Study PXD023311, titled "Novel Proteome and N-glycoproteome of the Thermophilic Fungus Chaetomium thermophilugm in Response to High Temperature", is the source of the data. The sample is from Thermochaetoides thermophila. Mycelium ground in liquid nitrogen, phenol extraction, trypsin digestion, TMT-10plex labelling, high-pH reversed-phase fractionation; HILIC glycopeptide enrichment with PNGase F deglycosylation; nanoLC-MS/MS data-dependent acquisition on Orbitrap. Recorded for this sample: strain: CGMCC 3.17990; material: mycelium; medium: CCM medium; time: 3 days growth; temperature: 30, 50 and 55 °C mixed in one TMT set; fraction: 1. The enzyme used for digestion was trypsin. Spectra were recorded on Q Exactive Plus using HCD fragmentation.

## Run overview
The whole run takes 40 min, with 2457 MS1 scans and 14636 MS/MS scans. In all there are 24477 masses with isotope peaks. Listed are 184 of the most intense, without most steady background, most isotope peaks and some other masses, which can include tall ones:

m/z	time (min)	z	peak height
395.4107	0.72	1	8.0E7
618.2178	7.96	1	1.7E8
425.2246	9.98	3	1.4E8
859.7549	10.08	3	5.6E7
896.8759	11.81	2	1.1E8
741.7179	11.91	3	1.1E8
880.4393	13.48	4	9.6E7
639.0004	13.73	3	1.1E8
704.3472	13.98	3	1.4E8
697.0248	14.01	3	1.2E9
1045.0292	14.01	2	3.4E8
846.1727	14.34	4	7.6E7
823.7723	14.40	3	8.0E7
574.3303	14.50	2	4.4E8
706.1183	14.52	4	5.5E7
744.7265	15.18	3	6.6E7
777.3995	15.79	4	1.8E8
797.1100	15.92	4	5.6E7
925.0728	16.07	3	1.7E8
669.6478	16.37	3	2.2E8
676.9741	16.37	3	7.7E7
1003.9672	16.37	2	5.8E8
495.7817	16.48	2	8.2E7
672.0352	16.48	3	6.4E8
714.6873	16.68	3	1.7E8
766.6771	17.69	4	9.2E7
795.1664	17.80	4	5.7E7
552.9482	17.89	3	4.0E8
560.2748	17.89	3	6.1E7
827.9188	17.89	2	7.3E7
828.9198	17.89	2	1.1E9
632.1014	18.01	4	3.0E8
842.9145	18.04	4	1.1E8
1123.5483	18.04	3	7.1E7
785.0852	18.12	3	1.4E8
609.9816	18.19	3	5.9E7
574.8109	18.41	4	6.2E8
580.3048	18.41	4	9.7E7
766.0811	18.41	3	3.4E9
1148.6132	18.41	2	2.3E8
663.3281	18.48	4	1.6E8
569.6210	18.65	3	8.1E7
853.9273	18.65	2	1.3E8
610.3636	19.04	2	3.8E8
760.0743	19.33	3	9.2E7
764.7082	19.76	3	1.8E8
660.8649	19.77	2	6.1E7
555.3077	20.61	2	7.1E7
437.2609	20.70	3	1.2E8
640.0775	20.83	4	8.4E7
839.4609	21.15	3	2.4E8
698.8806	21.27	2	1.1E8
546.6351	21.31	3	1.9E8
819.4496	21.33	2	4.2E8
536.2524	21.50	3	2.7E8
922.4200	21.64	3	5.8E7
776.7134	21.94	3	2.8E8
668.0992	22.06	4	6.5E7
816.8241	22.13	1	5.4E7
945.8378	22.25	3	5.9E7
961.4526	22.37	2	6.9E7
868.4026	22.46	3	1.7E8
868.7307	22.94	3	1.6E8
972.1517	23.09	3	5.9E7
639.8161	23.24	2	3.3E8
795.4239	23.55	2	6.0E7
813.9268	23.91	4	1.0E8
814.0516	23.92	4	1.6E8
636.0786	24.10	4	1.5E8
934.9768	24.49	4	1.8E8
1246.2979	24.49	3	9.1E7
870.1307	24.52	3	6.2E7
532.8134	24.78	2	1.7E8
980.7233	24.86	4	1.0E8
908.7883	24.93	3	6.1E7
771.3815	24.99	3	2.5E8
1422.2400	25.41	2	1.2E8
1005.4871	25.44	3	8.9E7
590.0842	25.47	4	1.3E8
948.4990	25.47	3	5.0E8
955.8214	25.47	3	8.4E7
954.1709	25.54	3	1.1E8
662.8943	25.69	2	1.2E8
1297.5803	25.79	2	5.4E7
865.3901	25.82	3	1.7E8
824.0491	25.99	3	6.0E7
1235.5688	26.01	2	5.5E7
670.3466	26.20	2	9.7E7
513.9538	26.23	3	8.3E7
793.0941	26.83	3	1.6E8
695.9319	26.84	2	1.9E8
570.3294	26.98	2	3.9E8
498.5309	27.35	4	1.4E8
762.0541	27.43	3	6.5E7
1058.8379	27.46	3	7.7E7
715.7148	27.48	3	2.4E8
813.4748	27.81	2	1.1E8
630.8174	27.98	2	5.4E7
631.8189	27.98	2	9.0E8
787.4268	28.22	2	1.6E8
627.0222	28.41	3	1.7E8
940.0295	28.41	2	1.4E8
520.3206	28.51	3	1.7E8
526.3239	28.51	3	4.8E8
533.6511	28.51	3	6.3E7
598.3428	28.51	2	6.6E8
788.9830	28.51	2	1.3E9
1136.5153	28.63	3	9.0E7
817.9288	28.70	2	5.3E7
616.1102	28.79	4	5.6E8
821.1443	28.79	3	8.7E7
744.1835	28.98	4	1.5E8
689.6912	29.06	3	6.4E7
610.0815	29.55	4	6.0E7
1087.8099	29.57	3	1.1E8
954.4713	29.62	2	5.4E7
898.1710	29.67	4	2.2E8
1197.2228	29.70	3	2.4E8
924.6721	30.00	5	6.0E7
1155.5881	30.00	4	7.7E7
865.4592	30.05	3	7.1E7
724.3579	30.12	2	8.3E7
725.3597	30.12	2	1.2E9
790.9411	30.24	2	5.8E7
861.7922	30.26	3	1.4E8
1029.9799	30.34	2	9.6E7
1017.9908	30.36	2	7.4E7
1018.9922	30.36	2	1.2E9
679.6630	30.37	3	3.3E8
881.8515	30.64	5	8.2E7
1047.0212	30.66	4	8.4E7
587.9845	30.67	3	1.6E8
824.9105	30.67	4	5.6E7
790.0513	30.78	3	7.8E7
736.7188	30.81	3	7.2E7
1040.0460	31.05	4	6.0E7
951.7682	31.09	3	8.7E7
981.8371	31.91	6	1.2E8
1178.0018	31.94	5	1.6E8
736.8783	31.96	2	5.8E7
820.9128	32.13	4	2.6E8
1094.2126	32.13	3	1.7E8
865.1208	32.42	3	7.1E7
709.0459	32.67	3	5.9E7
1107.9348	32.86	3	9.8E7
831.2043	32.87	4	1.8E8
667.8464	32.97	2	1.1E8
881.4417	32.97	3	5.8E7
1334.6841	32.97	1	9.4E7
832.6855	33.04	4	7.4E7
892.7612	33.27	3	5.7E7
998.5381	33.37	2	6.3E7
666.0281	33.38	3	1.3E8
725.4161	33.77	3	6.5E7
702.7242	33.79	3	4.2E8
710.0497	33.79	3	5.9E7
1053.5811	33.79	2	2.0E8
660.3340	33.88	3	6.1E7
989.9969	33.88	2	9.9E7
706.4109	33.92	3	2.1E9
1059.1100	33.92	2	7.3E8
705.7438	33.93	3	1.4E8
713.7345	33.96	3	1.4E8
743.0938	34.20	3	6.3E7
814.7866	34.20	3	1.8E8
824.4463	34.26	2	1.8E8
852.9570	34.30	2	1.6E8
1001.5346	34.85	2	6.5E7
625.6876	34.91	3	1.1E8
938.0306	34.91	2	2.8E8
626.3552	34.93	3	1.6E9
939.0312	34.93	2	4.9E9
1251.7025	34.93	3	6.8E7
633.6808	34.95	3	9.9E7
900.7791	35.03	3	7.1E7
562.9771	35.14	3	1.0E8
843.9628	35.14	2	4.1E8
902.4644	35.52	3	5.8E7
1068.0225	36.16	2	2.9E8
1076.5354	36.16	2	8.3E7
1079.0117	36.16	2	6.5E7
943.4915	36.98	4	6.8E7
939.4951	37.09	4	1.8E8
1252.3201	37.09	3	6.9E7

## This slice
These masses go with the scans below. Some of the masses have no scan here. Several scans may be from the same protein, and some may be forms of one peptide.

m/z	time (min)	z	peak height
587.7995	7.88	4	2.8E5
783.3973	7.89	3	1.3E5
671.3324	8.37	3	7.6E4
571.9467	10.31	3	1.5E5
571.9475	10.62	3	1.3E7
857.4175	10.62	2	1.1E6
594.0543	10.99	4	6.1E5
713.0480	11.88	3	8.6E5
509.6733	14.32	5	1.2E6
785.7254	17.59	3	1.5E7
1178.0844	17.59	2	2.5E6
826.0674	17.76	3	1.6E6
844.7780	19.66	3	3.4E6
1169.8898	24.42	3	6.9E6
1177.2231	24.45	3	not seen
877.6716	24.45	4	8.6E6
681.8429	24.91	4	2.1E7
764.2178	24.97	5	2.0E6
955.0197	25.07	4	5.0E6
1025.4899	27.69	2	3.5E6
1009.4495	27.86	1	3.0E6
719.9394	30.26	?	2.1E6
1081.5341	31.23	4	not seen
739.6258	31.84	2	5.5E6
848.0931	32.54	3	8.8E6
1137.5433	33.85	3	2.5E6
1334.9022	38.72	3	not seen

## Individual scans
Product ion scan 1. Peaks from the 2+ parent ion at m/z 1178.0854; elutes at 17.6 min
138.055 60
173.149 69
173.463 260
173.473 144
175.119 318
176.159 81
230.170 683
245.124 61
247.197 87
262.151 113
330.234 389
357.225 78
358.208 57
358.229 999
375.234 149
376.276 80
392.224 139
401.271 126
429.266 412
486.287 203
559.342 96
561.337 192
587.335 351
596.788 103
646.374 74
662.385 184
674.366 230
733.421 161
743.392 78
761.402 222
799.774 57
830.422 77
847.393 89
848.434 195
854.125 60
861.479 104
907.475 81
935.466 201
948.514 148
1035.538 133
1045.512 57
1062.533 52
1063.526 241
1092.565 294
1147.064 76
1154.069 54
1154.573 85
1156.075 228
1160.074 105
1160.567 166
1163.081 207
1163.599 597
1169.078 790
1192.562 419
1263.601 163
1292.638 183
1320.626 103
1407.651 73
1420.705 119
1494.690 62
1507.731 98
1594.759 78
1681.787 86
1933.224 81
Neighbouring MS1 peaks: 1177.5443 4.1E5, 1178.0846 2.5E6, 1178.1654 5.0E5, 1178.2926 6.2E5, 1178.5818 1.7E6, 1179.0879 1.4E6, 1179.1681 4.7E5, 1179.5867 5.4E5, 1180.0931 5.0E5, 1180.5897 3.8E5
Candidate: [TMT6plex]-QAGTSSSSQEAGSSQATSVLSR
Assignment confidence: 99%
Alternative assignments: none
Peak labels: 358.229 [b1], 1169.078 [prec-H2O++], 230.170 [intact tag], 1163.599 [y12], 1192.562 [b10], 429.266 [b2], 330.234 [a1], 587.335 [b4], 175.119 [y1], 1092.565 [y11], 1063.526 [b9], 674.366 [b5], 761.402 [b6], 486.287 [b3], 935.466 [b8], 848.434 [b7], 561.337 [y5], 662.385 [y6], 1292.638 [y13], 1263.601 [b11], 733.421 [y7], 375.234 [y3], 948.514 [y9], 1035.538 [y10], 401.271 [a2], 1420.705 [y14], 262.151 [y2], 861.479 [y8], 1320.626 [b12], 1507.731 [y15], 559.342 [a4], 1681.787 [y17], 357.225 [y3-H2O], 1594.759 [y16], 743.392 [b6-H2O], 830.422 [b7-H2O], 646.374 [a5], 1407.651 [b13], 1494.690 [b14], 245.124 [y2-NH3], 1045.512 [b9-H2O], 358.208 [y3-NH3]

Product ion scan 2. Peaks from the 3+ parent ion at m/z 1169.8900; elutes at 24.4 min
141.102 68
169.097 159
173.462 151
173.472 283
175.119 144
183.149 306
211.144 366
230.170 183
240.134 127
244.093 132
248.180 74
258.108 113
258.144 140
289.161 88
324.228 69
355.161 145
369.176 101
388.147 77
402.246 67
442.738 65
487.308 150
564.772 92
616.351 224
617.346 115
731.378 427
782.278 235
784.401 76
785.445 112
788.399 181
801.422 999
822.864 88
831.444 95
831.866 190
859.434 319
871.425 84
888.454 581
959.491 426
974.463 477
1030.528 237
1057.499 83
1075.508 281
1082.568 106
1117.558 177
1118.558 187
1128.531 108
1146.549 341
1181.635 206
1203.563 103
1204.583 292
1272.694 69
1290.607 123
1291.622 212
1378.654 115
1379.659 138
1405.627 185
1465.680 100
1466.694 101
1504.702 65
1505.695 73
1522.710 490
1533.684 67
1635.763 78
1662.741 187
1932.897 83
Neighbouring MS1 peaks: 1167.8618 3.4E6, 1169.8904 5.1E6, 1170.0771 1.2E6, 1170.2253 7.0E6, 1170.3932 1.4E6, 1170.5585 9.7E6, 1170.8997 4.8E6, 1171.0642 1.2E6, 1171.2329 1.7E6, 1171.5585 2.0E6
Candidate: [TMT6plex]-SGIEDGADTAGSDQEPLIGSSSSSAASPSSQLNR
Assignment confidence: 99%
Alternative assignments: none
Peak labels: 801.422 [y7], 888.454 [y8], 1522.710 [y16], 974.463 [b8], 731.378 [b5], 959.491 [y9], 211.144 [int PL], 1146.549 [b10], 859.434 [b7], 183.149 [int PL-CO], 1204.583 [y12], 1075.508 [b9], 1030.528 [y10], 616.351 [b4], 1291.622 [y13], 1662.741 [b15], 1118.558 [a10], 1405.627 [b13], 230.170 [intact tag], 788.399 [b6], 1117.558 [y11], 487.308 [b3], 355.161 [int QEP], 175.119 [y1], 258.144 [int IGS], 1379.659 [y14 13C], 244.093 [int DQ], 240.134 [int IGS-H2O], 1290.607 [b12], 1378.654 [y14], 258.108 [int QE], 1128.531 [b10-H2O], 1203.563 [b11], 1466.694 [y15 13C], 1465.680 [y15], 831.444 [a7], 289.161 [y2], 871.425 [y8-NH3], 1057.499 [b9-H2O], 388.147 [int GSDQ], 784.401 [y7-NH3], 1505.695 [y16-NH3], 324.228 [int PLI], 1533.684 [b14], 402.246 [y3], 1504.702 [y16-H2O]

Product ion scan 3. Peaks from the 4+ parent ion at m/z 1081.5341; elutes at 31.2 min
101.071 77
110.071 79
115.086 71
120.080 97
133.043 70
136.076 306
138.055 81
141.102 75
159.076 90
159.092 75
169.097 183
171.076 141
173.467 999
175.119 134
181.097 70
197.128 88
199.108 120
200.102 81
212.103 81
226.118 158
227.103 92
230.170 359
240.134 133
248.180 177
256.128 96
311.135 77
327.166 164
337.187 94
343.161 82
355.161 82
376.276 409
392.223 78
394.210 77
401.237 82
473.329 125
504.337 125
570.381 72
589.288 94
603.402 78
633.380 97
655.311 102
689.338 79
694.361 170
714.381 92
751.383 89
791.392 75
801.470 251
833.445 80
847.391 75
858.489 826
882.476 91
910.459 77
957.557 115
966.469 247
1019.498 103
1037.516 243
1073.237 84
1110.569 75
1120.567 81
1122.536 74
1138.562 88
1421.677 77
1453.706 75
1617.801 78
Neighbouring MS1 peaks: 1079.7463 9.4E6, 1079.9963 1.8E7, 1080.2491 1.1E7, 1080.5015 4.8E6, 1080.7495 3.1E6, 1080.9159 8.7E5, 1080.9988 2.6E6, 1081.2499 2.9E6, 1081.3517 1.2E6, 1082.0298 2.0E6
Candidate: [TMT6plex]-TFTN[Deamidated]GSQATGTSAAN[Deamidated]GQPTGAVNDLIGLDM[Oxidation]NNVGPAEQK[TMT6plex]
Assignment confidence: 55%
Alternative assignments: [TMT6plex]-TFTN[Deamidated]GSQATGTSAANGQPTGAVNDLIGLDM[Oxidation]NNVGPAEQK[TMT6plex] as its M+1 isotope (prob. 15%); [TMT6plex]-TFTN[Deamidated]GSQATGTSAANGQPTGAVN[Deamidated]DLIGLDM[Oxidation]NNVGPAEQK[TMT6plex] (prob. 10%); anything else (prob. 20%)
Peak labels, taking the likeliest candidate: 858.489 [y6], 376.276 [y1], 230.170 [intact tag], 801.470 [y5], 966.469 [b7], 1037.516 [b8], 694.361 [b4], 327.166 [int QPT], 226.118 [int GPA], 504.337 [y2], 957.557 [y7], 1019.498 [b8-H2O], 120.080 [Imm-F], 633.380 [y3], 256.128 [int PTG], 751.383 [b5], 1138.562 [b9], 355.161 [int GPAE], 343.161 [int NDL], 401.237 [y5++], 1120.567 [b9-H2O], 1617.801 [y13], 101.071 [Imm-Q], 1110.569 [a9]

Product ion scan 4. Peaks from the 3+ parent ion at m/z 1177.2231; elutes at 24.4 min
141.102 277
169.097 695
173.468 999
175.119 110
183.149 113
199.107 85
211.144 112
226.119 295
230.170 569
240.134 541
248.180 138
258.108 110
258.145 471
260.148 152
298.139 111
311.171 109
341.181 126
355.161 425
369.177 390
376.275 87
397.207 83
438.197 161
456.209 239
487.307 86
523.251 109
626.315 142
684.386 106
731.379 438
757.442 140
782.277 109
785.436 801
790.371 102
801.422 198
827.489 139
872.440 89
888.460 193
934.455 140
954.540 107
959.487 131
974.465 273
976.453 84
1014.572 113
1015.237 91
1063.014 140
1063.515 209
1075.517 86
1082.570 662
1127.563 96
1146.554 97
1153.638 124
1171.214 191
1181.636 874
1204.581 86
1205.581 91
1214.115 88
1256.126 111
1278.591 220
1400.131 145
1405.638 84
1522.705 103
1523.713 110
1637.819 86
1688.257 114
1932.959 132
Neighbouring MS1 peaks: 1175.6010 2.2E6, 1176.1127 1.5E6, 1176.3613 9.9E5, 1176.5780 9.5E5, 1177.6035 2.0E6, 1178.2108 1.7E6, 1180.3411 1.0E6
Candidate: [TMT6plex]-SGIEDGADTAGSDQEPLIGSSSSSAASPSSQLNR plus a sodium ion in place of a proton (+21.982 Da), site not determined
Assignment confidence: 40%
Alternative assignments: anything else (prob. 60%)
Peak labels: 230.170 [intact tag], 731.379 [b5], 974.465 [b8], 1278.591 [y26++], 1063.515 [y21++ 13C], 801.422 [y7], 888.460 [y8], 1171.214 [prec-H2O+++], 1400.131 [y29++], 1063.014 [y21++], 959.487 [y9], 1523.713 [y16 13C], 175.119 [y1], 1522.705 [y16], 1146.554 [b10], 1205.581 [y12 13C], 487.307 [b3], 1204.581 [y12], 1075.517 [b9], 1405.638 [b13]

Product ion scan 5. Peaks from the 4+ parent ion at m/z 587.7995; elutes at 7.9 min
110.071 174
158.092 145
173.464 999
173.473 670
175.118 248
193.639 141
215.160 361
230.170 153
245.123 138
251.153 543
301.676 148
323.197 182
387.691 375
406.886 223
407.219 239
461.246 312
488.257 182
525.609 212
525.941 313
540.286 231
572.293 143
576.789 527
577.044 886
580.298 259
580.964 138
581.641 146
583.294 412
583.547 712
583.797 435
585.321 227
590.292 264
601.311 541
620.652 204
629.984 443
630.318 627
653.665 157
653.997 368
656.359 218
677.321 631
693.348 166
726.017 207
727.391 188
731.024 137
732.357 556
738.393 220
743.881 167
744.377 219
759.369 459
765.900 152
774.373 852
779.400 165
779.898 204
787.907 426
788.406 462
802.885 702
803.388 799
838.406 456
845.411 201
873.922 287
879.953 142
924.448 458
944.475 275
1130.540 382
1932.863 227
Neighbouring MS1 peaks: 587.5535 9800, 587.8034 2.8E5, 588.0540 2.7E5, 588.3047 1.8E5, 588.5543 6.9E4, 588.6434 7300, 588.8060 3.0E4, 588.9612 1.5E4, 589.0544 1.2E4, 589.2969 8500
Candidate: [TMT6plex]-RDTAASGSSRPSTAPSEAQSR
Assignment confidence: 99%
Alternative assignments: none
Peak labels: 774.373 [y7], 803.388 [y16++ 13C], 583.547 [prec-NH3++++], 802.885 [y16++], 677.321 [y6], 630.318 [b17+++ 13C], 251.153 [b2++], 601.311 [b10-NH3++], 788.406 [b14++ 13C], 759.369 [y15++], 924.448 [y19++], 838.406 [y17++], 629.984 [b17+++], 583.797 [prec-NH3++++ 13C], 787.907 [b14++], 583.294 [prec-H2O++++], 1130.540 [y11], 387.691 [y7++], 525.941 [b14+++ 13C], 461.246 [y4], 873.922 [y18++], 944.475 [b17++], 590.292 [y5], 175.118 [y1], 407.219 [b10+++ 13C], 585.321 [b3-NH3], 406.886 [b10+++], 744.377 [b13-NH3++ 13C], 656.359 [b4-NH3], 525.609 [b14+++], 779.898 [b14-NH3++ 13C], 845.411 [y8], 727.391 [b5-NH3], 488.257 [b8++], 743.881 [b13-NH3++], 693.348 [b12-NH3++], 779.400 [b14-NH3++], 653.665 [b18+++], 230.170 [intact tag], 301.676 [b3++], 158.092 [y1-NH3], 879.953 [b16++], 193.639 [b1++], 245.123 [y2-NH3]

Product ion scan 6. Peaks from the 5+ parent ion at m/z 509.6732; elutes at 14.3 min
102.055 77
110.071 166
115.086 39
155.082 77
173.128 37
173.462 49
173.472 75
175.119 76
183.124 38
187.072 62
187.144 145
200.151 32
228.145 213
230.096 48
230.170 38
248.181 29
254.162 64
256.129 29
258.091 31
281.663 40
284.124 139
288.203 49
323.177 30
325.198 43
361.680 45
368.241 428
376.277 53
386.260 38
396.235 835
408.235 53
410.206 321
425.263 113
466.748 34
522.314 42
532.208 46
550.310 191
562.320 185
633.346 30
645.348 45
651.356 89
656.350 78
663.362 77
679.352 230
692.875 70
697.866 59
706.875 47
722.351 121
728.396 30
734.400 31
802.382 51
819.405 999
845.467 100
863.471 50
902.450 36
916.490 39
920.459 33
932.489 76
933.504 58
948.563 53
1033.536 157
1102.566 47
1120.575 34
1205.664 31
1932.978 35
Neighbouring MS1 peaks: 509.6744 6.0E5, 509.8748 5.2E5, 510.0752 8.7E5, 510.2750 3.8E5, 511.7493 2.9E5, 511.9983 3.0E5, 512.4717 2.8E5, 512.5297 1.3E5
Candidate: RAPAPGEAPRPPNTVTIPC[Carbamidomethyl]HHIR
Assignment confidence: 99%
Alternative assignments: none
Peak labels: 819.405 [y6], 396.235 [b4], 368.241 [a4], 410.206 [y6++], 679.352 [b7], 228.145 [b2], 550.310 [b6], 562.320 [y4], 110.071 [Imm-H], 1033.536 [y8], 284.124 [int PGE], 722.351 [y5], 425.263 [y3], 651.356 [a7], 656.350 [b13++], 102.055 [Imm-E], 663.362 [int PRPPNT], 155.082 [int PG], 175.119 [y1], 932.489 [y7], 254.162 [int PR], 187.072 [int GE], 697.866 [b14-H2O++], 933.504 [y16++], 408.235 [y3-NH3], 802.382 [y6-NH3], 863.471 [b17++], 288.203 [y2], 230.096 [int PC[Carbamidomethyl]-CO], 706.875 [b14++], 532.208 [int PC[Carbamidomethyl]HH], 361.680 [y5++], 325.198 [b3], 522.314 [a6], 281.663 [y4++], 466.748 [y7++], 200.151 [a2], 258.091 [int PC[Carbamidomethyl]]

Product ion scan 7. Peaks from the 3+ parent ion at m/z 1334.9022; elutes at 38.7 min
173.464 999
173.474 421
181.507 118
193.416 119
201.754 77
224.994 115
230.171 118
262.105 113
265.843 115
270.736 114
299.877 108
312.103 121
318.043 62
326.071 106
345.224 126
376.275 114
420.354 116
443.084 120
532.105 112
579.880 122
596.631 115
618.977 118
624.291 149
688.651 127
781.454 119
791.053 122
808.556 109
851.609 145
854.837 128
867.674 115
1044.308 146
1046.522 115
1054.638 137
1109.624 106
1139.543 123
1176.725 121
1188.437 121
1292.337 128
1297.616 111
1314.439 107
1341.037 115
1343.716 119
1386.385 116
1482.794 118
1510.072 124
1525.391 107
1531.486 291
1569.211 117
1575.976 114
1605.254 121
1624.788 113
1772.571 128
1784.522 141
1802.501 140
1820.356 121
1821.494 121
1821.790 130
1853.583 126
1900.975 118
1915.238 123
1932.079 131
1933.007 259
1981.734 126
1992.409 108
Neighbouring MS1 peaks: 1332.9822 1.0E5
Candidate: no confident match

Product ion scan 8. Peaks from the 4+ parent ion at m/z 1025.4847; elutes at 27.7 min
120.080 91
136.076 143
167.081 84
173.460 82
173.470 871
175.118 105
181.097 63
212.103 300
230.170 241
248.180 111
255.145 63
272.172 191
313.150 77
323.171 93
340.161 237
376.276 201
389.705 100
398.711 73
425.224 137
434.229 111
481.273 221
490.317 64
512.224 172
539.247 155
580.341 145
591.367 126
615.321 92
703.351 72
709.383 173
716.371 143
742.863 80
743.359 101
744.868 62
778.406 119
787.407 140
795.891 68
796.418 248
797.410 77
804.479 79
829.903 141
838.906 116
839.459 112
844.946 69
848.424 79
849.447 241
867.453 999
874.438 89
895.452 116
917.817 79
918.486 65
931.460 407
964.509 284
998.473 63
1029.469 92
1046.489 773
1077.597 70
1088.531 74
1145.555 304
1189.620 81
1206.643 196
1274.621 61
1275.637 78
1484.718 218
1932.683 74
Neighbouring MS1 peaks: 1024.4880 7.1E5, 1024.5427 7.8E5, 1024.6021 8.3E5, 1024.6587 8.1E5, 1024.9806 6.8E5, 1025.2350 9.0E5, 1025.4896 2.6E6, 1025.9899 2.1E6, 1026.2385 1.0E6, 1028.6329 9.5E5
Candidate: [TMT6plex]-NHVESAPPQTDTTSLFM[Oxidation]PNWNPNQVN[Deamidated]GSATGASQPR as its M+2 isotope
Assignment confidence: 90%
Alternative assignments: none
Peak labels: 867.453 [b6], 1046.489 [y11], 931.460 [y10], 1145.555 [y12], 212.103 [int PN], 964.509 [b7], 796.418 [b5], 849.447 [b6-H2O], 230.170 [intact tag], 340.161 [int PNQ], 481.273 [b2], 1484.718 [y15], 272.172 [y2], 709.383 [b4], 512.224 [int PNWN], 539.247 [int PPQTD], 580.341 [b3], 716.371 [y7], 787.407 [y8], 425.224 [b6-H2O++], 778.406 [b5-H2O], 895.452 [b15-H2O++], 838.906 [b14-H2O++], 839.459 [a6], 434.229 [b6++], 175.118 [y1], 743.359 [y15++ 13C], 389.705 [b5-H2O++], 323.171 [int PPQ], 1029.469 [y11-NH3], 615.321 [y6], 120.080 [Imm-F], 874.438 [y9], 1189.620 [b9], 742.863 [y15++], 313.150 [int SQP], 398.711 [b5++], 703.351 [b11++], 795.891 [b13-NH3++], 998.473 [y19++], 255.145 [y2-NH3], 744.868 [b12-H2O++]

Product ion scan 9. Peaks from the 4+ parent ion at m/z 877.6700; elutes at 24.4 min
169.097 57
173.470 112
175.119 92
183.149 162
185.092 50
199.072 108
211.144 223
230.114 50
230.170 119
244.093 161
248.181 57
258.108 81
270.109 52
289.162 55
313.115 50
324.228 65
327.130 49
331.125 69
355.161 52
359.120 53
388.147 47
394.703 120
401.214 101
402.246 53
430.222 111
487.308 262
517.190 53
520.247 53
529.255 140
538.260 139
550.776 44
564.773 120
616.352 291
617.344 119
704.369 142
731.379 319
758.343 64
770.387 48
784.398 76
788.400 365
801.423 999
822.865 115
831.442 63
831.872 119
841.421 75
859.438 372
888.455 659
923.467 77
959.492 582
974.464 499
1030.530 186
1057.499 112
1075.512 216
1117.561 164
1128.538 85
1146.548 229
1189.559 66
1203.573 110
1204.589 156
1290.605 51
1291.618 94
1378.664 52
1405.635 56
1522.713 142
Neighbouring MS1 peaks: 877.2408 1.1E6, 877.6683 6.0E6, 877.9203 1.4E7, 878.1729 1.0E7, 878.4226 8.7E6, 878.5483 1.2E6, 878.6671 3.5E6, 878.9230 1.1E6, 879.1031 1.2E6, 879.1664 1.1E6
The same neutral mass as scan 2, at another charge and at about the same time. Shared peaks include that scan's y8, y9, y10, y11, y12, y13, y14 and y16.
Candidate: [TMT6plex]-SGIEDGADTAGSDQEPLIGSSSSSAASPSSQLNR
Assignment confidence: 99%
Alternative assignments: none
Peak labels: 801.423 [y7], 888.455 [y8], 959.492 [y9], 974.464 [b8], 859.438 [b7], 788.400 [b6], 731.379 [b5], 616.352 [b4], 487.308 [b3], 1146.548 [b10], 211.144 [int PL], 1075.512 [b9], 1030.530 [y10], 1117.561 [y11], 183.149 [int PL-CO], 244.093 [int DQ], 1204.589 [y12], 1522.713 [y16], 704.369 [y6], 230.170 [intact tag], 1057.499 [b9-H2O], 1203.573 [b11], 401.214 [y7++], 1291.618 [y13], 175.119 [y1], 1128.538 [b10-H2O], 258.108 [int QE], 923.467 [y19++], 784.398 [y7-NH3], 841.421 [b7-H2O], 331.125 [int SDQ], 324.228 [int PLI], 831.442 [a7], 1405.635 [b13], 289.162 [y2], 402.246 [y3], 359.120 [int DGAD], 1378.664 [y14], 355.161 [int QEP], 1290.605 [b12], 185.092 [int SP], 230.114 [int TAG], 313.115 [int SDQ-H2O], 770.387 [b6-H2O], 388.147 [int GSDQ], 550.776 [y11-NH3++]

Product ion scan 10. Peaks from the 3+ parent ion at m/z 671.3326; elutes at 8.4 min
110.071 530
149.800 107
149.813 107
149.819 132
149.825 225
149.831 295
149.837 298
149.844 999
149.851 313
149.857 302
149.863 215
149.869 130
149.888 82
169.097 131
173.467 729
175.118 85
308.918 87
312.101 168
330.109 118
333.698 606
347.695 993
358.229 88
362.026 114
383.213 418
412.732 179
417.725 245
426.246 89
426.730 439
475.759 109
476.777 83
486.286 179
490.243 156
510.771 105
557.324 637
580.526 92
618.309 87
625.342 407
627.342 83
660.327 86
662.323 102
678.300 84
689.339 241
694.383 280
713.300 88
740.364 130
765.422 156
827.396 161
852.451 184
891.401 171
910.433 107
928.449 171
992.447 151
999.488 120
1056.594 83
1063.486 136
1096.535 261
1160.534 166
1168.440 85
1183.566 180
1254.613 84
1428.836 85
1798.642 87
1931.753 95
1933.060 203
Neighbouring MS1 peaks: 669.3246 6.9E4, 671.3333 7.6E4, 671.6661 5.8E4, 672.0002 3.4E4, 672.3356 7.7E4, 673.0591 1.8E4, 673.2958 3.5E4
Candidate: [TMT6plex]-QQAHASPATSN[Deamidated]AQPM[Oxidation]AR
Assignment confidence: 98%
Alternative assignments: none
Peak labels: 347.695 [b4++], 557.324 [b3], 110.071 [Imm-H], 426.730 [b6++], 383.213 [b5++], 625.342 [y6-CH4SO], 694.383 [b4], 1096.535 [y11-CH4SO], 417.725 [b6-H2O++], 689.339 [y6], 852.451 [b6], 1183.566 [y12-CH4SO], 486.286 [b2], 891.401 [y8], 928.449 [y9-CH4SO], 1160.534 [y11], 827.396 [y8-CH4SO], 765.422 [b5], 490.243 [y4], 992.447 [y9], 1063.486 [y10], 169.097 [int PA], 740.364 [y7-CH4SO], 999.488 [y10-CH4SO], 910.433 [b16-H2O++], 510.771 [b8++], 662.323 [b11++], 426.246 [y4-CH4SO], 358.229 [b1], 618.309 [y5], 175.118 [y1], 1254.613 [y13-CH4SO]

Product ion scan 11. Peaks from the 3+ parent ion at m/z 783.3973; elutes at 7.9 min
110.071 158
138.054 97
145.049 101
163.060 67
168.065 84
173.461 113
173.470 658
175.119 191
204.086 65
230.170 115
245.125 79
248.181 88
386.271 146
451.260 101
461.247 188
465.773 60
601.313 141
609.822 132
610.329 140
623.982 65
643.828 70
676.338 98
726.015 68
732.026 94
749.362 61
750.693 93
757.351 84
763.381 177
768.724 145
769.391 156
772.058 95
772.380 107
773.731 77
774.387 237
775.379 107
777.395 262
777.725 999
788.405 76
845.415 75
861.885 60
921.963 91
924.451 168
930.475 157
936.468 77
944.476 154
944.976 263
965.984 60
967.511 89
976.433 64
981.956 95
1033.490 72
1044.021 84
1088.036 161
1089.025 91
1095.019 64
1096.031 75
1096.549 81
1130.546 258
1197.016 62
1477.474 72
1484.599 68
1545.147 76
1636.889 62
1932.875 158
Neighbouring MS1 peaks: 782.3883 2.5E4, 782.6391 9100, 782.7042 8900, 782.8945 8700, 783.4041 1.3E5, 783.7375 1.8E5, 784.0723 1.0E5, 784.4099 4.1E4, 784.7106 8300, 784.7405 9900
Same neutral mass as scan 5, in a different charge state and at about the same time. Shared peaks include that scan's b17++, y1, y4, y7, y8, y11 and y19++.
Candidate: [TMT6plex]-RDTAASGSSRPSTAPSEAQSR
Assignment confidence: 99%
Alternative assignments: none
Peak labels: 777.725 [prec-NH3+++], 944.976 [b17++ 13C], 777.395 [prec-H2O+++], 1130.546 [y11], 774.387 [y7], 175.119 [y1], 461.247 [y4], 924.451 [y19++], 944.476 [b17++], 386.271 [b1], 601.313 [b10-NH3++], 610.329 [b10++ 13C], 609.822 [b10++], 230.170 [intact tag], 981.956 [y20++], 1044.021 [b19++], 757.351 [y7-NH3], 245.125 [y2-NH3], 845.415 [y8], 1033.490 [y10], 643.828 [y12++]

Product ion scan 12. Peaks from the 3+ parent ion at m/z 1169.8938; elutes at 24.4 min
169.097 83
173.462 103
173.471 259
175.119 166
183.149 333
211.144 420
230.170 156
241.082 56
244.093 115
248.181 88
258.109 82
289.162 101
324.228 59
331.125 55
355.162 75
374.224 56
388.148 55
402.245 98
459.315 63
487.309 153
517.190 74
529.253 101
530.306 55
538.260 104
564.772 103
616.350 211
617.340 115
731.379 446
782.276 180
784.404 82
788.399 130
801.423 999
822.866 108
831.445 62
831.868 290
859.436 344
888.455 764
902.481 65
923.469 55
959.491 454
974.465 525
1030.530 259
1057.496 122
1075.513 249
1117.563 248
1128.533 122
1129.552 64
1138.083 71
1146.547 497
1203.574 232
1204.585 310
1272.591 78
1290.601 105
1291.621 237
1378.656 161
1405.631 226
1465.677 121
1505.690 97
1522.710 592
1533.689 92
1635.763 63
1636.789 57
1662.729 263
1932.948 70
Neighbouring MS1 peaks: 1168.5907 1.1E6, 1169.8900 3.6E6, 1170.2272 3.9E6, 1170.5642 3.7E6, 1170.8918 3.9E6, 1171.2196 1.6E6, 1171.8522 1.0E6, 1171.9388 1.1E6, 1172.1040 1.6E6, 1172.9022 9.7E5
Same neutral mass as scan 9, in a different charge state and at about the same time. The peaks in common include scan 9's y9, y10, y11, y12, y13, y14, y16 and y19++.
Candidate: [TMT6plex]-SGIEDGADTAGSDQEPLIGSSSSSAASPSSQLNR
Assignment confidence: 99%
Alternative assignments: none
Peak labels: 801.423 [y7], 888.455 [y8], 1522.710 [y16], 974.465 [b8], 1146.547 [b10], 959.491 [y9], 731.379 [b5], 211.144 [int PL], 859.436 [b7], 183.149 [int PL-CO], 1204.585 [y12], 1662.729 [b15], 1030.530 [y10], 1075.513 [b9], 1117.563 [y11], 1291.621 [y13], 1203.574 [b11], 1405.631 [b13], 616.350 [b4], 175.119 [y1], 1378.656 [y14], 230.170 [intact tag], 487.309 [b3], 788.399 [b6], 1128.533 [b10-H2O], 1057.496 [b9-H2O], 1465.677 [y15], 617.340 [y5], 244.093 [int DQ], 1290.601 [b12], 289.162 [y2], 402.245 [y3], 1505.690 [y16-NH3], 1533.689 [b14], 258.109 [int QE], 1272.591 [b12-H2O], 355.162 [int QEP], 459.315 [a3], 831.445 [a7], 324.228 [int PLI], 374.224 [b2], 530.306 [y4], 331.125 [int SDQ], 388.148 [int GSDQ], 923.469 [y19++]

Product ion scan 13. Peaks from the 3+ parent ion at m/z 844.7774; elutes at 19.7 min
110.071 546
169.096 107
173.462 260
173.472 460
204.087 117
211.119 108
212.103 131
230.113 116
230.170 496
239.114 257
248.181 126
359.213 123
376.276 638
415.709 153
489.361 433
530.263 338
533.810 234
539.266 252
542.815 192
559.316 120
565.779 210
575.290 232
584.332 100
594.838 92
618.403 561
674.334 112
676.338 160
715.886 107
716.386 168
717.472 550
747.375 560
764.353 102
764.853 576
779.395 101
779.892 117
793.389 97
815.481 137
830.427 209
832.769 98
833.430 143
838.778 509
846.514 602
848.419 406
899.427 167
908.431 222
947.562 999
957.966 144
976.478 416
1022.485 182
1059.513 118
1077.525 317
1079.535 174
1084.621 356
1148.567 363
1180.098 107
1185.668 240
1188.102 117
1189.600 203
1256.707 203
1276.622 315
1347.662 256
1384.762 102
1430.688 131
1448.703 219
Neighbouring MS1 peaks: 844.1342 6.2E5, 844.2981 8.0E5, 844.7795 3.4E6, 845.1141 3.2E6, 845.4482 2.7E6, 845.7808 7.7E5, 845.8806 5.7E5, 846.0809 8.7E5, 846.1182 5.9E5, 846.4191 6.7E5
Candidate: [TMT6plex]-ESETATQTAQATHTEVEIK[TMT6plex]
Assignment confidence: 99%
Alternative assignments: none
Peak labels: 947.562 [y6], 376.276 [y1], 846.514 [y5], 618.403 [y3], 747.375 [b5], 717.472 [y4], 110.071 [Imm-H], 838.778 [prec-H2O+++], 230.170 [intact tag], 489.361 [y2], 976.478 [b7], 848.419 [b6], 1148.567 [b9], 1084.621 [y7], 1077.525 [b8], 1276.622 [b10], 239.114 [int TH], 1347.662 [b11], 1185.668 [y8], 533.810 [y7-H2O++], 575.290 [b3], 908.431 [b15++], 1448.703 [b12], 1256.707 [y9], 542.815 [y7++], 1022.485 [b17++], 899.427 [b15-H2O++], 676.338 [b4], 957.966 [b16++], 212.103 [int TQ-H2O], 1430.688 [b12-H2O], 359.213 [b1], 1059.513 [b8-H2O], 230.113 [int TQ], 211.119 [int TH-CO], 1384.762 [y10], 584.332 [y8-H2O++], 793.389 [b13++]

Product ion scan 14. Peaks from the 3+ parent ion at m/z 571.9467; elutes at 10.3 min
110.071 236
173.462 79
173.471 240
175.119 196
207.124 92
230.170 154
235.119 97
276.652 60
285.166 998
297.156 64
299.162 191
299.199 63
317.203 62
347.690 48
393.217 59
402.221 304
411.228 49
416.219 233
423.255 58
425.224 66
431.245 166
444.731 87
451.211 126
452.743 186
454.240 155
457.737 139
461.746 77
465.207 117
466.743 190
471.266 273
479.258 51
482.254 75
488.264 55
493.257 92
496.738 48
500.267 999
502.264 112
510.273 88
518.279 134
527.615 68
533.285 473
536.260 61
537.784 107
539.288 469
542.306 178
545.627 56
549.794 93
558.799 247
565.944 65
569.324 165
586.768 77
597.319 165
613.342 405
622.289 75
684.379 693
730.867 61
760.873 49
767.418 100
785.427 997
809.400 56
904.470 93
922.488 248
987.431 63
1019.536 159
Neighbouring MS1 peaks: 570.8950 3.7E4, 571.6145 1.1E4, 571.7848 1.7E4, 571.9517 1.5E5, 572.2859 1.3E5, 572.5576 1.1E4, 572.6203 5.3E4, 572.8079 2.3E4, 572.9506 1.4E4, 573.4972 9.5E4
Candidate: [TMT6plex]-SNS[Phospho]PPHTAAAPAQR
Assignment confidence: 98%
Alternative assignments: none
Peak labels: 500.267 [b3-H3PO4], 285.166 [y2-H2O], 785.427 [y8], 684.379 [y7], 539.288 [prec-H3PO4+++], 613.342 [y6], 471.266 [y4], 922.488 [y9], 558.799 [y11++], 110.071 [Imm-H], 416.219 [b6-H3PO4++], 175.119 [y1], 466.743 [b7-H3PO4++], 452.743 [y9-H2O++], 542.306 [y5], 431.245 [b2], 597.319 [b4-H3PO4], 1019.536 [y10], 454.240 [y4-NH3], 230.170 [intact tag], 465.207 [b6++], 502.264 [b8-H3PO4++], 537.784 [b9-H3PO4++], 767.418 [y8-H2O], 235.119 [int PH], 904.470 [y9-H2O], 549.794 [y11-H2O++], 207.124 [int PH-CO], 510.273 [y10++], 461.746 [y9++], 586.768 [b9++], 622.289 [b10++], 565.944 [prec-H2O+++], 297.156 [int PAQ], 317.203 [b1], 393.217 [y8++]

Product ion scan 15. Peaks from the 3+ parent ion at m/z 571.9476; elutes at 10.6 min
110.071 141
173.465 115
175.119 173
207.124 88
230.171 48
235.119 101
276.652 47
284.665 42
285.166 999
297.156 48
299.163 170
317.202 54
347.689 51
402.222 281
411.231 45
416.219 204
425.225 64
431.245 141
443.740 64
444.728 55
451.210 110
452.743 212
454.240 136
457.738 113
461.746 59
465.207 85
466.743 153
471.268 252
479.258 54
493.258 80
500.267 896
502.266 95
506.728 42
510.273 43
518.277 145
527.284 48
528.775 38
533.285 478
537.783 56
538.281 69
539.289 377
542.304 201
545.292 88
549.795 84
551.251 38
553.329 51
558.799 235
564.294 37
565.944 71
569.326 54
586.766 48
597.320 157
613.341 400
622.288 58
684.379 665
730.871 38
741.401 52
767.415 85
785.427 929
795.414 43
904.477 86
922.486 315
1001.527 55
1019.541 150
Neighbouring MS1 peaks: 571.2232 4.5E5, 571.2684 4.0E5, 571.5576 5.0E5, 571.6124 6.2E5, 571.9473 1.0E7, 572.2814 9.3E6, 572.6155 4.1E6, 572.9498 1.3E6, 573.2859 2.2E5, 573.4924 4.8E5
Same precursor as scan 14 and at about the same time. Recurring here: scan 14's y6, y7, y8, y9, y9++, y10, y10++ and y11++.
Candidate: [TMT6plex]-SNS[Phospho]PPHTAAAPAQR
Assignment confidence: 98%
Alternative assignments: none
Peak labels: 285.166 [y2-H2O], 785.427 [y8], 500.267 [b3-H3PO4], 684.379 [y7], 613.341 [y6], 539.289 [prec-H3PO4+++], 922.486 [y9], 471.268 [y4], 558.799 [y11++], 452.743 [y9-H2O++], 416.219 [b6-H3PO4++], 542.304 [y5], 175.119 [y1], 597.320 [b4-H3PO4], 466.743 [b7-H3PO4++], 1019.541 [y10], 110.071 [Imm-H], 431.245 [b2], 454.240 [y4-NH3], 235.119 [int PH], 502.266 [b8-H3PO4++], 207.124 [int PH-CO], 904.477 [y9-H2O], 465.207 [b6++], 767.415 [y8-H2O], 549.795 [y11-H2O++], 565.944 [prec-H2O+++], 538.281 [b9-H3PO4++ 13C], 461.746 [y9++], 622.288 [b10++], 537.783 [b9-H3PO4++], 1001.527 [y10-H2O], 317.202 [b1], 230.171 [intact tag], 297.156 [int PAQ], 586.766 [b9++], 510.273 [y10++], 506.728 [b7-H2O++], 551.251 [b8++]

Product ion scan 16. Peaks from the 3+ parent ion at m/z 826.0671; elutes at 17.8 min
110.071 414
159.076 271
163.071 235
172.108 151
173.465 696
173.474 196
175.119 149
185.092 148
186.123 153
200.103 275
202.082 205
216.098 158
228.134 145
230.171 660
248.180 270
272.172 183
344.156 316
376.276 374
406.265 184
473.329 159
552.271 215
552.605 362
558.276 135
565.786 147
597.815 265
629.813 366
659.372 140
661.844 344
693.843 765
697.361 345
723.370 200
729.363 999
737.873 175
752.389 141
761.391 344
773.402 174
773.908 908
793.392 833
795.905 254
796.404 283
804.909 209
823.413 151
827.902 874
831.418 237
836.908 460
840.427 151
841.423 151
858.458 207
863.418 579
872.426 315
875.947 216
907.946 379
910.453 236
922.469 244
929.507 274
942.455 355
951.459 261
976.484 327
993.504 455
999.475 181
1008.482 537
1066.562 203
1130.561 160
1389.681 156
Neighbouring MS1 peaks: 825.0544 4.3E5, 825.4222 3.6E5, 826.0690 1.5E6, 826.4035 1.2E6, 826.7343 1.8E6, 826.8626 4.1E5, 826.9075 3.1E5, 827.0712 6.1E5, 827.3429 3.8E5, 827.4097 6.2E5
Candidate: [TMT6plex]-M[Oxidation]FAQAQAHQQAQSAASNVQASG
Assignment confidence: 99%
Alternative assignments: none
Peak labels: 729.363 [b11++], 827.902 [b13-H2O++], 793.392 [b12++], 693.843 [b10++], 230.171 [intact tag], 863.418 [b14-H2O++], 1008.482 [b17++], 836.908 [b13++], 993.504 [b7], 110.071 [Imm-H], 907.946 [b15++], 629.813 [b9++], 942.455 [b16-H2O++], 976.484 [b7-NH3], 344.156 [y4-H2O], 872.426 [b14++], 200.103 [int AQ], 929.507 [b7-CH4SO], 159.076 [int SA], 951.459 [b16++], 922.469 [b6], 163.071 [y2], 202.082 [int SN], 1066.562 [b8-CH4SO], 723.370 [b4], 999.475 [b17-H2O++], 1130.561 [b8], 216.098 [y3-H2O], 172.108 [int AQ-CO], 565.786 [b8++], 228.134 [int VQ], 659.372 [b4-CH4SO]

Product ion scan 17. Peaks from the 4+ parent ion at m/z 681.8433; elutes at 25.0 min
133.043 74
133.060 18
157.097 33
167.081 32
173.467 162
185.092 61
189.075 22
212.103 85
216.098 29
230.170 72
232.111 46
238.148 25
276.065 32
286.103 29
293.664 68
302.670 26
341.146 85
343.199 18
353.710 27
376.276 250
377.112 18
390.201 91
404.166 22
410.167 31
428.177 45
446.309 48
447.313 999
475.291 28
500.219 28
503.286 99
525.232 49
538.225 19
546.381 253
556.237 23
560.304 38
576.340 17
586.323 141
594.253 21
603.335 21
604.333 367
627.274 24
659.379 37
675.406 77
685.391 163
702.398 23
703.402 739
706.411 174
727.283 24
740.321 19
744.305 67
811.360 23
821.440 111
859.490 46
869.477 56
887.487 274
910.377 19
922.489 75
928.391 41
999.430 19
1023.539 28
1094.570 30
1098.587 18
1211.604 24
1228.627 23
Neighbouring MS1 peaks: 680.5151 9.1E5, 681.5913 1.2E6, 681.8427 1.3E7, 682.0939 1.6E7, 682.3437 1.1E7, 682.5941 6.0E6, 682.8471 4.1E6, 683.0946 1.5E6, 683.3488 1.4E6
Candidate: [TMT6plex]-C[Carbamidomethyl]ITVPSPNESQAN[Deamidated]ATTDC[Carbamidomethyl]VAK[TMT6plex] as its M+2 isotope
Assignment confidence: 40%
Alternative assignments: [TMT6plex]-C[Carbamidomethyl]ITVPSPNESQANATTDC[Carbamidomethyl]VAK[TMT6plex] as its M+3 isotope (prob. 20%); [TMT6plex]-C[Carbamidomethyl]ITVPSPN[Deamidated]ESQANATTDC[Carbamidomethyl]VAK[TMT6plex] as its M+2 isotope (prob. 15%); [TMT6plex]-C[Carbamidomethyl]ITVPSPNESQ[Deamidated]ANATTDC[Carbamidomethyl]VAK[TMT6plex] as its M+2 isotope (prob. 15%)
A deamidated peptide is hard to tell from a heavier isotope of the unmodified one.
Peak labels, taking the likeliest candidate: 447.313 [y2], 703.402 [b4], 604.333 [b3], 887.487 [b6], 546.381 [y3], 376.276 [y1], 706.411 [y4], 685.391 [b4-H2O], 586.323 [b3-H2O], 821.440 [y5], 503.286 [b2], 390.201 [b1], 341.146 [int PNE], 212.103 [int PN], 675.406 [a4], 922.489 [y6], 133.043 [Imm-C(cam)], 230.170 [intact tag], 185.092 [int PS], 869.477 [b6-H2O], 525.232 [int PSPNE], 859.490 [a6], 428.177 [int SPNE], 157.097 [int PS-CO], 167.081 [int PS-H2O], 276.065 [int DC[Carbamidomethyl]], 1094.570 [y8], 216.098 [int SQ], 1023.539 [y7], 475.291 [a2], 353.710 [y4++], 627.274 [int PNESQA], 556.237 [int PNESQ], 1098.587 [b8], 377.112 [int TDC[Carbamidomethyl]], 576.340 [a3]

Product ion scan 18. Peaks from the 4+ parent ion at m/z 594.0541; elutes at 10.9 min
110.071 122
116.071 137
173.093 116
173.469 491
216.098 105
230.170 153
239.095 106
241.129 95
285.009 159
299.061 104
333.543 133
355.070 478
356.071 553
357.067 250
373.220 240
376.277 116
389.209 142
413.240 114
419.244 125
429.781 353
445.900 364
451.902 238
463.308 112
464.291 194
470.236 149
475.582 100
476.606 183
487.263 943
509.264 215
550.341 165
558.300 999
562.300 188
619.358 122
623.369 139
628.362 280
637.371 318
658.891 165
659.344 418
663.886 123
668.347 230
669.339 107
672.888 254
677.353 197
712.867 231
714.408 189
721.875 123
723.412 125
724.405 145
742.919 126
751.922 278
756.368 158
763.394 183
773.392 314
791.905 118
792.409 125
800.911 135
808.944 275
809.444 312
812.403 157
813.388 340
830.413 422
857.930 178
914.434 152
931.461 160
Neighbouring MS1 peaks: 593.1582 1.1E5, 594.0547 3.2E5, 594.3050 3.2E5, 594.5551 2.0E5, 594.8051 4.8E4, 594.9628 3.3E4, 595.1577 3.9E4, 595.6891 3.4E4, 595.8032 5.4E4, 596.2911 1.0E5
Candidate: [TMT6plex]-RK[TMT6plex]DS[Phospho]ASSTATGNTANTRP
Assignment confidence: 65%
Alternative assignments: [TMT6plex]-RK[TMT6plex]DSAS[Phospho]STATGNTANTRP (prob. 15%); [TMT6plex]-RK[TMT6plex]DSASS[Phospho]TATGNTANTRP (prob. 15%)
The doubt is over which residue is modified.
Peak labels, taking the likeliest candidate: 558.300 [y5], 487.263 [y4], 830.413 [y8], 659.344 [y6], 429.781 [b3++], 813.388 [y8-NH3], 637.371 [b8-H3PO4++], 773.392 [y7], 809.444 [b12-H3PO4++ 13C], 751.922 [b11-H3PO4++], 808.944 [b12-H3PO4++], 672.888 [b9-H3PO4++], 373.220 [y3], 712.867 [b9-H2O++], 677.353 [b8-H2O++], 464.291 [b4-H3PO4++], 763.394 [b10-H2O++], 857.930 [b12++], 931.461 [y9], 756.368 [y7-NH3], 812.403 [y8-H2O], 230.170 [intact tag], 914.434 [y9-NH3], 470.236 [y4-NH3], 116.071 [y1], 800.911 [b11++], 723.412 [b10-H3PO4++], 792.409 [b11-H2O++ 13C], 721.875 [b9++], 791.905 [b11-H2O++], 173.093 [int TA], 216.098 [int NT]

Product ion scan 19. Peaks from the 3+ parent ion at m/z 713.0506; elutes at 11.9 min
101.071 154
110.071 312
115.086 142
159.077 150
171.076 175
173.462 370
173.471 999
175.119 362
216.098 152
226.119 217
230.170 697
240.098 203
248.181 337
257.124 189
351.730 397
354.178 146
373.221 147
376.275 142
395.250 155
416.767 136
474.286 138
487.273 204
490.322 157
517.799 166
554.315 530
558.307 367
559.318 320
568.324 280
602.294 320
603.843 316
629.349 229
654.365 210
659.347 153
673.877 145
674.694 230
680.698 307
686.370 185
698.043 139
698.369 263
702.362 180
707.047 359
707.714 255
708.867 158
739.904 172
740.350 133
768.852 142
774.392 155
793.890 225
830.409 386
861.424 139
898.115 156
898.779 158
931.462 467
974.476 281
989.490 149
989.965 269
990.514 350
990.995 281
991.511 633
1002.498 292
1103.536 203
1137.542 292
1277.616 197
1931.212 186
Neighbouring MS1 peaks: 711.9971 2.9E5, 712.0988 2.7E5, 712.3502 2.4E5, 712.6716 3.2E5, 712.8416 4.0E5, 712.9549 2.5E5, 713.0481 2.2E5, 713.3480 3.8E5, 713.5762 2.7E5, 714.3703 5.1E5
Candidate: [TMT6plex]-K[TMT6plex]DSASSTATGNTANTRP
Assignment confidence: 99%
Alternative assignments: none
Peak labels: 230.170 [intact tag], 931.462 [y9], 351.730 [b2++], 830.409 [y8], 558.307 [y5], 707.047 [prec-H2O+++], 559.318 [b7-H2O++], 603.843 [b8++], 1002.498 [y10], 568.324 [b7++], 654.365 [b9++], 1103.536 [y11], 1277.616 [y13], 739.904 [b11++], 517.799 [b6++], 395.250 [b3++], 659.347 [y6], 373.221 [y3], 673.877 [b10-H2O++], 474.286 [b5++]

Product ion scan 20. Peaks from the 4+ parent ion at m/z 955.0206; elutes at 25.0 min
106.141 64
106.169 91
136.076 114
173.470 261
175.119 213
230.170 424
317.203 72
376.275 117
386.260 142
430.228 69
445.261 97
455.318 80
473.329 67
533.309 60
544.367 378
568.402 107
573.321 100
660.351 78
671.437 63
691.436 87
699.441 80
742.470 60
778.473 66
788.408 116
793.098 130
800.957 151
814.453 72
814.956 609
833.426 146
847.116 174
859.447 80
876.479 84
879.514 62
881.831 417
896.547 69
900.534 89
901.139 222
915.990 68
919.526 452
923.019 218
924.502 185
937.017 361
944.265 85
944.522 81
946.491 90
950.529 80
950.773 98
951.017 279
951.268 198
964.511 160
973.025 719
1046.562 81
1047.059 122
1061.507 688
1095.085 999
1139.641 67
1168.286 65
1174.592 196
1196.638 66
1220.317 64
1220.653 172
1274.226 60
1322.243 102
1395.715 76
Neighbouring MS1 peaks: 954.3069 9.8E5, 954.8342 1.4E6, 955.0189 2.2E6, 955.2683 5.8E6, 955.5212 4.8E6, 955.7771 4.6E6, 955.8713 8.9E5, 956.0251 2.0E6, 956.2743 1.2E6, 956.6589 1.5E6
Candidate: [TMT6plex]-SQQSQASDLPK[TMT6plex]PFPPPIQPTPQRPASNFAAR
Assignment confidence: 99%
Alternative assignments: none
Peak labels: 1095.085 [y20++], 973.025 [y18++], 1061.507 [b8], 814.956 [b11++], 919.526 [y23+++], 230.170 [intact tag], 881.831 [y22+++], 937.017 [b13++], 951.017 [prec-NH3++++ 13C], 175.119 [y1], 951.268 [prec-NH3++++ 13C2], 1174.592 [b9], 924.502 [y17++], 964.511 [y18-NH3++], 833.426 [y8], 1047.059 [y19++ 13C], 788.408 [b5], 568.402 [int LPK[TMT6plex]], 1322.243 [y22++], 573.321 [b3], 950.773 [prec-NH3++++], 445.261 [b2], 1046.562 [y19++], 699.441 [int PK[TMT6plex]PF], 859.447 [b6], 455.318 [int PK[TMT6plex]], 660.351 [b4], 1395.715 [y13-NH3], 317.203 [b1], 915.990 [y17-NH3++], 1196.638 [y11-H2O], 533.309 [int PPPIQ]

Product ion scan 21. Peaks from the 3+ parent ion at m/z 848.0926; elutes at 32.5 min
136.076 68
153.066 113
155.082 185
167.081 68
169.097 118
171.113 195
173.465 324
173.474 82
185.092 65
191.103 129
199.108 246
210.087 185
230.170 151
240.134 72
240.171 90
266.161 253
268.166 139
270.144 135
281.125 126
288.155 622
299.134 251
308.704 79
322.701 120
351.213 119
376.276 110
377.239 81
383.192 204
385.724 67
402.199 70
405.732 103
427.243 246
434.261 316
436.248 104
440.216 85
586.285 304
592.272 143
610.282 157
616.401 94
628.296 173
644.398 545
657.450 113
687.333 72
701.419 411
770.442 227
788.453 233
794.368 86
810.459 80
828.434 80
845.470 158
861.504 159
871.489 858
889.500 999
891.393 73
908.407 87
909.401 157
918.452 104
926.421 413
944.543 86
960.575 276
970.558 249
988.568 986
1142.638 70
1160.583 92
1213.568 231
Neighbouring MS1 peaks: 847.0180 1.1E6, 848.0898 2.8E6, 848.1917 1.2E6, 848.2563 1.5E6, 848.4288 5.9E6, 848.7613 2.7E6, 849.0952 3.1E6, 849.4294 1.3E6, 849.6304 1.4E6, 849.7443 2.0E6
Candidate: no peptide assigned

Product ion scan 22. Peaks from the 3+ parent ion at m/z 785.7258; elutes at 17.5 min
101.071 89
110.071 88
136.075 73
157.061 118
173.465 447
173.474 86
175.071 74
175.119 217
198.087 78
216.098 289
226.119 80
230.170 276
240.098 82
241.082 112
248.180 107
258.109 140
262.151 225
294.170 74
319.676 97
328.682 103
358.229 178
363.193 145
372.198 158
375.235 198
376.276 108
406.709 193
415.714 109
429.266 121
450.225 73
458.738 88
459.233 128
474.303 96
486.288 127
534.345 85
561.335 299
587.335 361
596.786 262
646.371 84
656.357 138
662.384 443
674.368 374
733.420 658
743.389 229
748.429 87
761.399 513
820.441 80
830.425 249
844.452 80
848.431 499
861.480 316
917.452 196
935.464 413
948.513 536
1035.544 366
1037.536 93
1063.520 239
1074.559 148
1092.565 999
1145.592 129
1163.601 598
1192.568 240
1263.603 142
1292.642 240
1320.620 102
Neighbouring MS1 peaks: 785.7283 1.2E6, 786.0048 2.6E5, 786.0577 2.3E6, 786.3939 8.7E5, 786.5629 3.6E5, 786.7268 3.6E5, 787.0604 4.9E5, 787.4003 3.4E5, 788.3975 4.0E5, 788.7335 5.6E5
Same neutral mass as scan 1, at another charge and at about the same time. The peaks in common include scan 1's y6, y7, y8, y9, y10, y11, y12 and y13.
Candidate: [TMT6plex]-QAGTSSSSQEAGSSQATSVLSR
Assignment confidence: 99%
Alternative assignments: none
Peak labels: 1092.565 [y11], 733.420 [y7], 1163.601 [y12], 948.513 [y9], 761.399 [b6], 848.431 [b7], 662.384 [y6], 935.464 [b8], 674.368 [b5], 1035.544 [y10], 587.335 [b4], 861.480 [y8], 561.335 [y5], 216.098 [int SQ], 230.170 [intact tag], 830.425 [b7-H2O], 1192.568 [b10], 1292.642 [y13], 1063.520 [b9], 743.389 [b6-H2O], 262.151 [y2], 175.119 [y1], 375.235 [y3], 917.452 [b8-H2O], 358.229 [b1], 1074.559 [y11-H2O], 1263.603 [b11], 258.109 [int QE], 656.357 [b5-H2O], 1145.592 [y12-H2O], 486.288 [b3], 429.266 [b2], 157.061 [int SS-H2O], 1320.620 [b12], 474.303 [y4], 101.071 [Imm-Q], 646.371 [a5], 240.098 [int QE-H2O], 820.441 [a7], 844.452 [y8-NH3], 198.087 [int SQ-H2O], 175.071 [int SS]

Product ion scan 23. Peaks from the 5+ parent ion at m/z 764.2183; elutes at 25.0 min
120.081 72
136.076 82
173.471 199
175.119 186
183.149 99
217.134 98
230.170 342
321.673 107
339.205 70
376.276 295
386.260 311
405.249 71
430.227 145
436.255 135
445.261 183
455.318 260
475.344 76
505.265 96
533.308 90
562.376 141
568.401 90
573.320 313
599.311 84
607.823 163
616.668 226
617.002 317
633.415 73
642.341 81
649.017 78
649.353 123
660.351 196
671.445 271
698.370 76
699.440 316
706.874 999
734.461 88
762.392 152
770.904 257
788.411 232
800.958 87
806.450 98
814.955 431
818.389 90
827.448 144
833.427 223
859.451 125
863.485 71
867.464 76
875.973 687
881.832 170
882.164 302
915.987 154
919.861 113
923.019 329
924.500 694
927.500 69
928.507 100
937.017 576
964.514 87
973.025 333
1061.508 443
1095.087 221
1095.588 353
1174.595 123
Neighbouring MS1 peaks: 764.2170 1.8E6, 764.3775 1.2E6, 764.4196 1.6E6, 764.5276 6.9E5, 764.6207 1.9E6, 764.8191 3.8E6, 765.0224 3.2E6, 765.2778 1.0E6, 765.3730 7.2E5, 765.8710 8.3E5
The same neutral mass as scan 20, at another charge and at about the same time. The peaks in common include that scan's b11++, b13++, y1, y8, y17++, y18++, y20++ and y22+++.
Candidate: [TMT6plex]-SQQSQASDLPK[TMT6plex]PFPPPIQPTPQRPASNFAAR
Assignment confidence: 99%
Alternative assignments: none
Peak labels: 706.874 [y13++], 924.500 [y17++], 875.973 [y16++], 937.017 [b13++], 1061.508 [b8], 814.955 [b11++], 1095.588 [y20++ 13C], 230.170 [intact tag], 973.025 [y18++], 617.002 [y17+++ 13C], 699.440 [int PK[TMT6plex]PF], 573.320 [b3], 882.164 [y22+++ 13C], 455.318 [int PK[TMT6plex]], 770.904 [y14++], 788.411 [b5], 616.668 [y17+++], 833.427 [y8], 1095.087 [y20++], 660.351 [b4], 175.119 [y1], 445.261 [b2], 881.832 [y22+++], 607.823 [y11++], 915.987 [y17-NH3++], 762.392 [y14-NH3++], 827.448 [y15++], 436.255 [int PPIQ], 859.451 [b6], 649.353 [y18+++ 13C], 1174.595 [b9], 928.507 [b13-NH3++], 806.450 [b11-NH3++], 568.401 [int LPK[TMT6plex]], 533.308 [int PPPIQ], 964.514 [y18-NH3++], 599.311 [y11-NH3++], 642.341 [b4-H2O], 649.017 [y18+++], 867.464 [y16-NH3++], 120.081 [Imm-F], 863.485 [b12++], 405.249 [int PPPI], 339.205 [int PIQ]

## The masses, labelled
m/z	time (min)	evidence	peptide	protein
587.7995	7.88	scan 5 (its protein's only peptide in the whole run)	[TMT6plex]-RDTAASGSSRPSTAPSEAQSR	Orc1-like AAA ATPase domain-containing protein (G0S2J8) (rests on one peptide)
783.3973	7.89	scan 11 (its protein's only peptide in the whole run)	[TMT6plex]-RDTAASGSSRPSTAPSEAQSR	Orc1-like AAA ATPase domain-containing protein (G0S2J8) (rests on one peptide)
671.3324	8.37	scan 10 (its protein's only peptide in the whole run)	[TMT6plex]-QQAHASPATSN[Deamidated]AQPM[Oxidation]AR	General negative regulator of transcription subunit 4 (G0S8U0) (rests on one peptide)
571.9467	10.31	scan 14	[TMT6plex]-SNS[Phospho]PPHTAAAPAQR	GYF domain-containing protein (G0SG34)
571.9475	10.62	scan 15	[TMT6plex]-SNS[Phospho]PPHTAAAPAQR	GYF domain-containing protein (G0SG34)
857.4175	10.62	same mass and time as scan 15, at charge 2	[TMT6plex]-SNS[Phospho]PPHTAAAPAQR	GYF domain-containing protein (G0SG34)
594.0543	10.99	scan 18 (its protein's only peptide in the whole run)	[TMT6plex]-RK[TMT6plex]DS[Phospho]ASSTATGNTANTRP (site uncertain)	GRIP domain-containing protein (G0S1H1) (rests on one peptide)
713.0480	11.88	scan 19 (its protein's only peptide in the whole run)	[TMT6plex]-K[TMT6plex]DSASSTATGNTANTRP	GRIP domain-containing protein (G0S1H1) (rests on one peptide)
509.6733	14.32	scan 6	RAPAPGEAPRPPNTVTIPC[Carbamidomethyl]HHIR	Putative woronin body protein (G0S1L2)
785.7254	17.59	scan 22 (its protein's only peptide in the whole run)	[TMT6plex]-QAGTSSSSQEAGSSQATSVLSR	BSD domain-containing protein (G0SA84) (rests on one peptide)
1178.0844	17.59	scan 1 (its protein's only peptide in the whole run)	[TMT6plex]-QAGTSSSSQEAGSSQATSVLSR	BSD domain-containing protein (G0SA84) (rests on one peptide)
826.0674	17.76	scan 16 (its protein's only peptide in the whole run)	[TMT6plex]-M[Oxidation]FAQAQAHQQAQSAASNVQASG	Terpene synthase (G0SA58) (rests on one peptide)
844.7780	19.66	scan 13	[TMT6plex]-ESETATQTAQATHTEVEIK[TMT6plex]	Putative woronin body protein (G0S1L2)
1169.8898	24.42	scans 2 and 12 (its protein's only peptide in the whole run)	[TMT6plex]-SGIEDGADTAGSDQEPLIGSSSSSAASPSSQLNR	Inositol or phosphatidylinositol phosphatase-like protein (G0RZX1) (rests on one peptide)
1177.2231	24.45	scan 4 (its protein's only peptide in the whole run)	[TMT6plex]-SGIEDGADTAGSDQEPLIGSSSSSAASPSSQLNR with a sodium ion in place of a proton (+21.982 Da); the site is not settled (only a guess)	Inositol or phosphatidylinositol phosphatase-like protein (G0RZX1), if the peptide is right (rests on one peptide)
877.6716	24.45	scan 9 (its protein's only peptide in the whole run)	[TMT6plex]-SGIEDGADTAGSDQEPLIGSSSSSAASPSSQLNR	Inositol or phosphatidylinositol phosphatase-like protein (G0RZX1) (rests on one peptide)
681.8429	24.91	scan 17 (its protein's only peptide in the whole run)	[TMT6plex]-C[Carbamidomethyl]ITVPSPNESQAN[Deamidated]ATTDC[Carbamidomethyl]VAK[TMT6plex] as its M+2 isotope (uncertain)	Uncharacterized protein (G0SDZ7) (rests on one peptide)
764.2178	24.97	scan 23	[TMT6plex]-SQQSQASDLPK[TMT6plex]PFPPPIQPTPQRPASNFAAR	GYF domain-containing protein (G0SG34)
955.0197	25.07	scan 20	[TMT6plex]-SQQSQASDLPK[TMT6plex]PFPPPIQPTPQRPASNFAAR	GYF domain-containing protein (G0SG34)
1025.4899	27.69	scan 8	[TMT6plex]-NHVESAPPQTDTTSLFM[Oxidation]PNWNPNQVN[Deamidated]GSATGASQPR as its M+2 isotope	GYF domain-containing protein (G0SG34)
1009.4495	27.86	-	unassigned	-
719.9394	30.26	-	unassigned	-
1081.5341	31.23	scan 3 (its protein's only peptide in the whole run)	[TMT6plex]-TFTN[Deamidated]GSQATGTSAAN[Deamidated]GQPTGAVNDLIGLDM[Oxidation]NNVGPAEQK[TMT6plex] (uncertain)	AP-2 complex subunit alpha (G0RY58), if the peptide is right (rests on one peptide)
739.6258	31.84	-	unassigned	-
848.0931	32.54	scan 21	unassigned	-
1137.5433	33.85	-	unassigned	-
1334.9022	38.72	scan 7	unassigned	-

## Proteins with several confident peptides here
- Scans 6 and 13: 2 peptides of Putative woronin body protein (CTHT_0014000, G0S1L2, Chaetomium thermophilum). These scans cover residues 82-100 and 369-391 of its 527 residues.
- Scans 8, 14, 15, 20 and 23: 3 peptides of GYF domain-containing protein (CTHT_0064880, G0SG34, Chaetomium thermophilum). These scans cover residues 119-154, 415-428 and 1111-1141 of its 1505 residues.
- Scans 18 and 19: 2 peptides of GRIP domain-containing protein (CTHT_0013580, G0S1H1, Chaetomium thermophilum). These scans cover residues 650-667 of its 667 residues.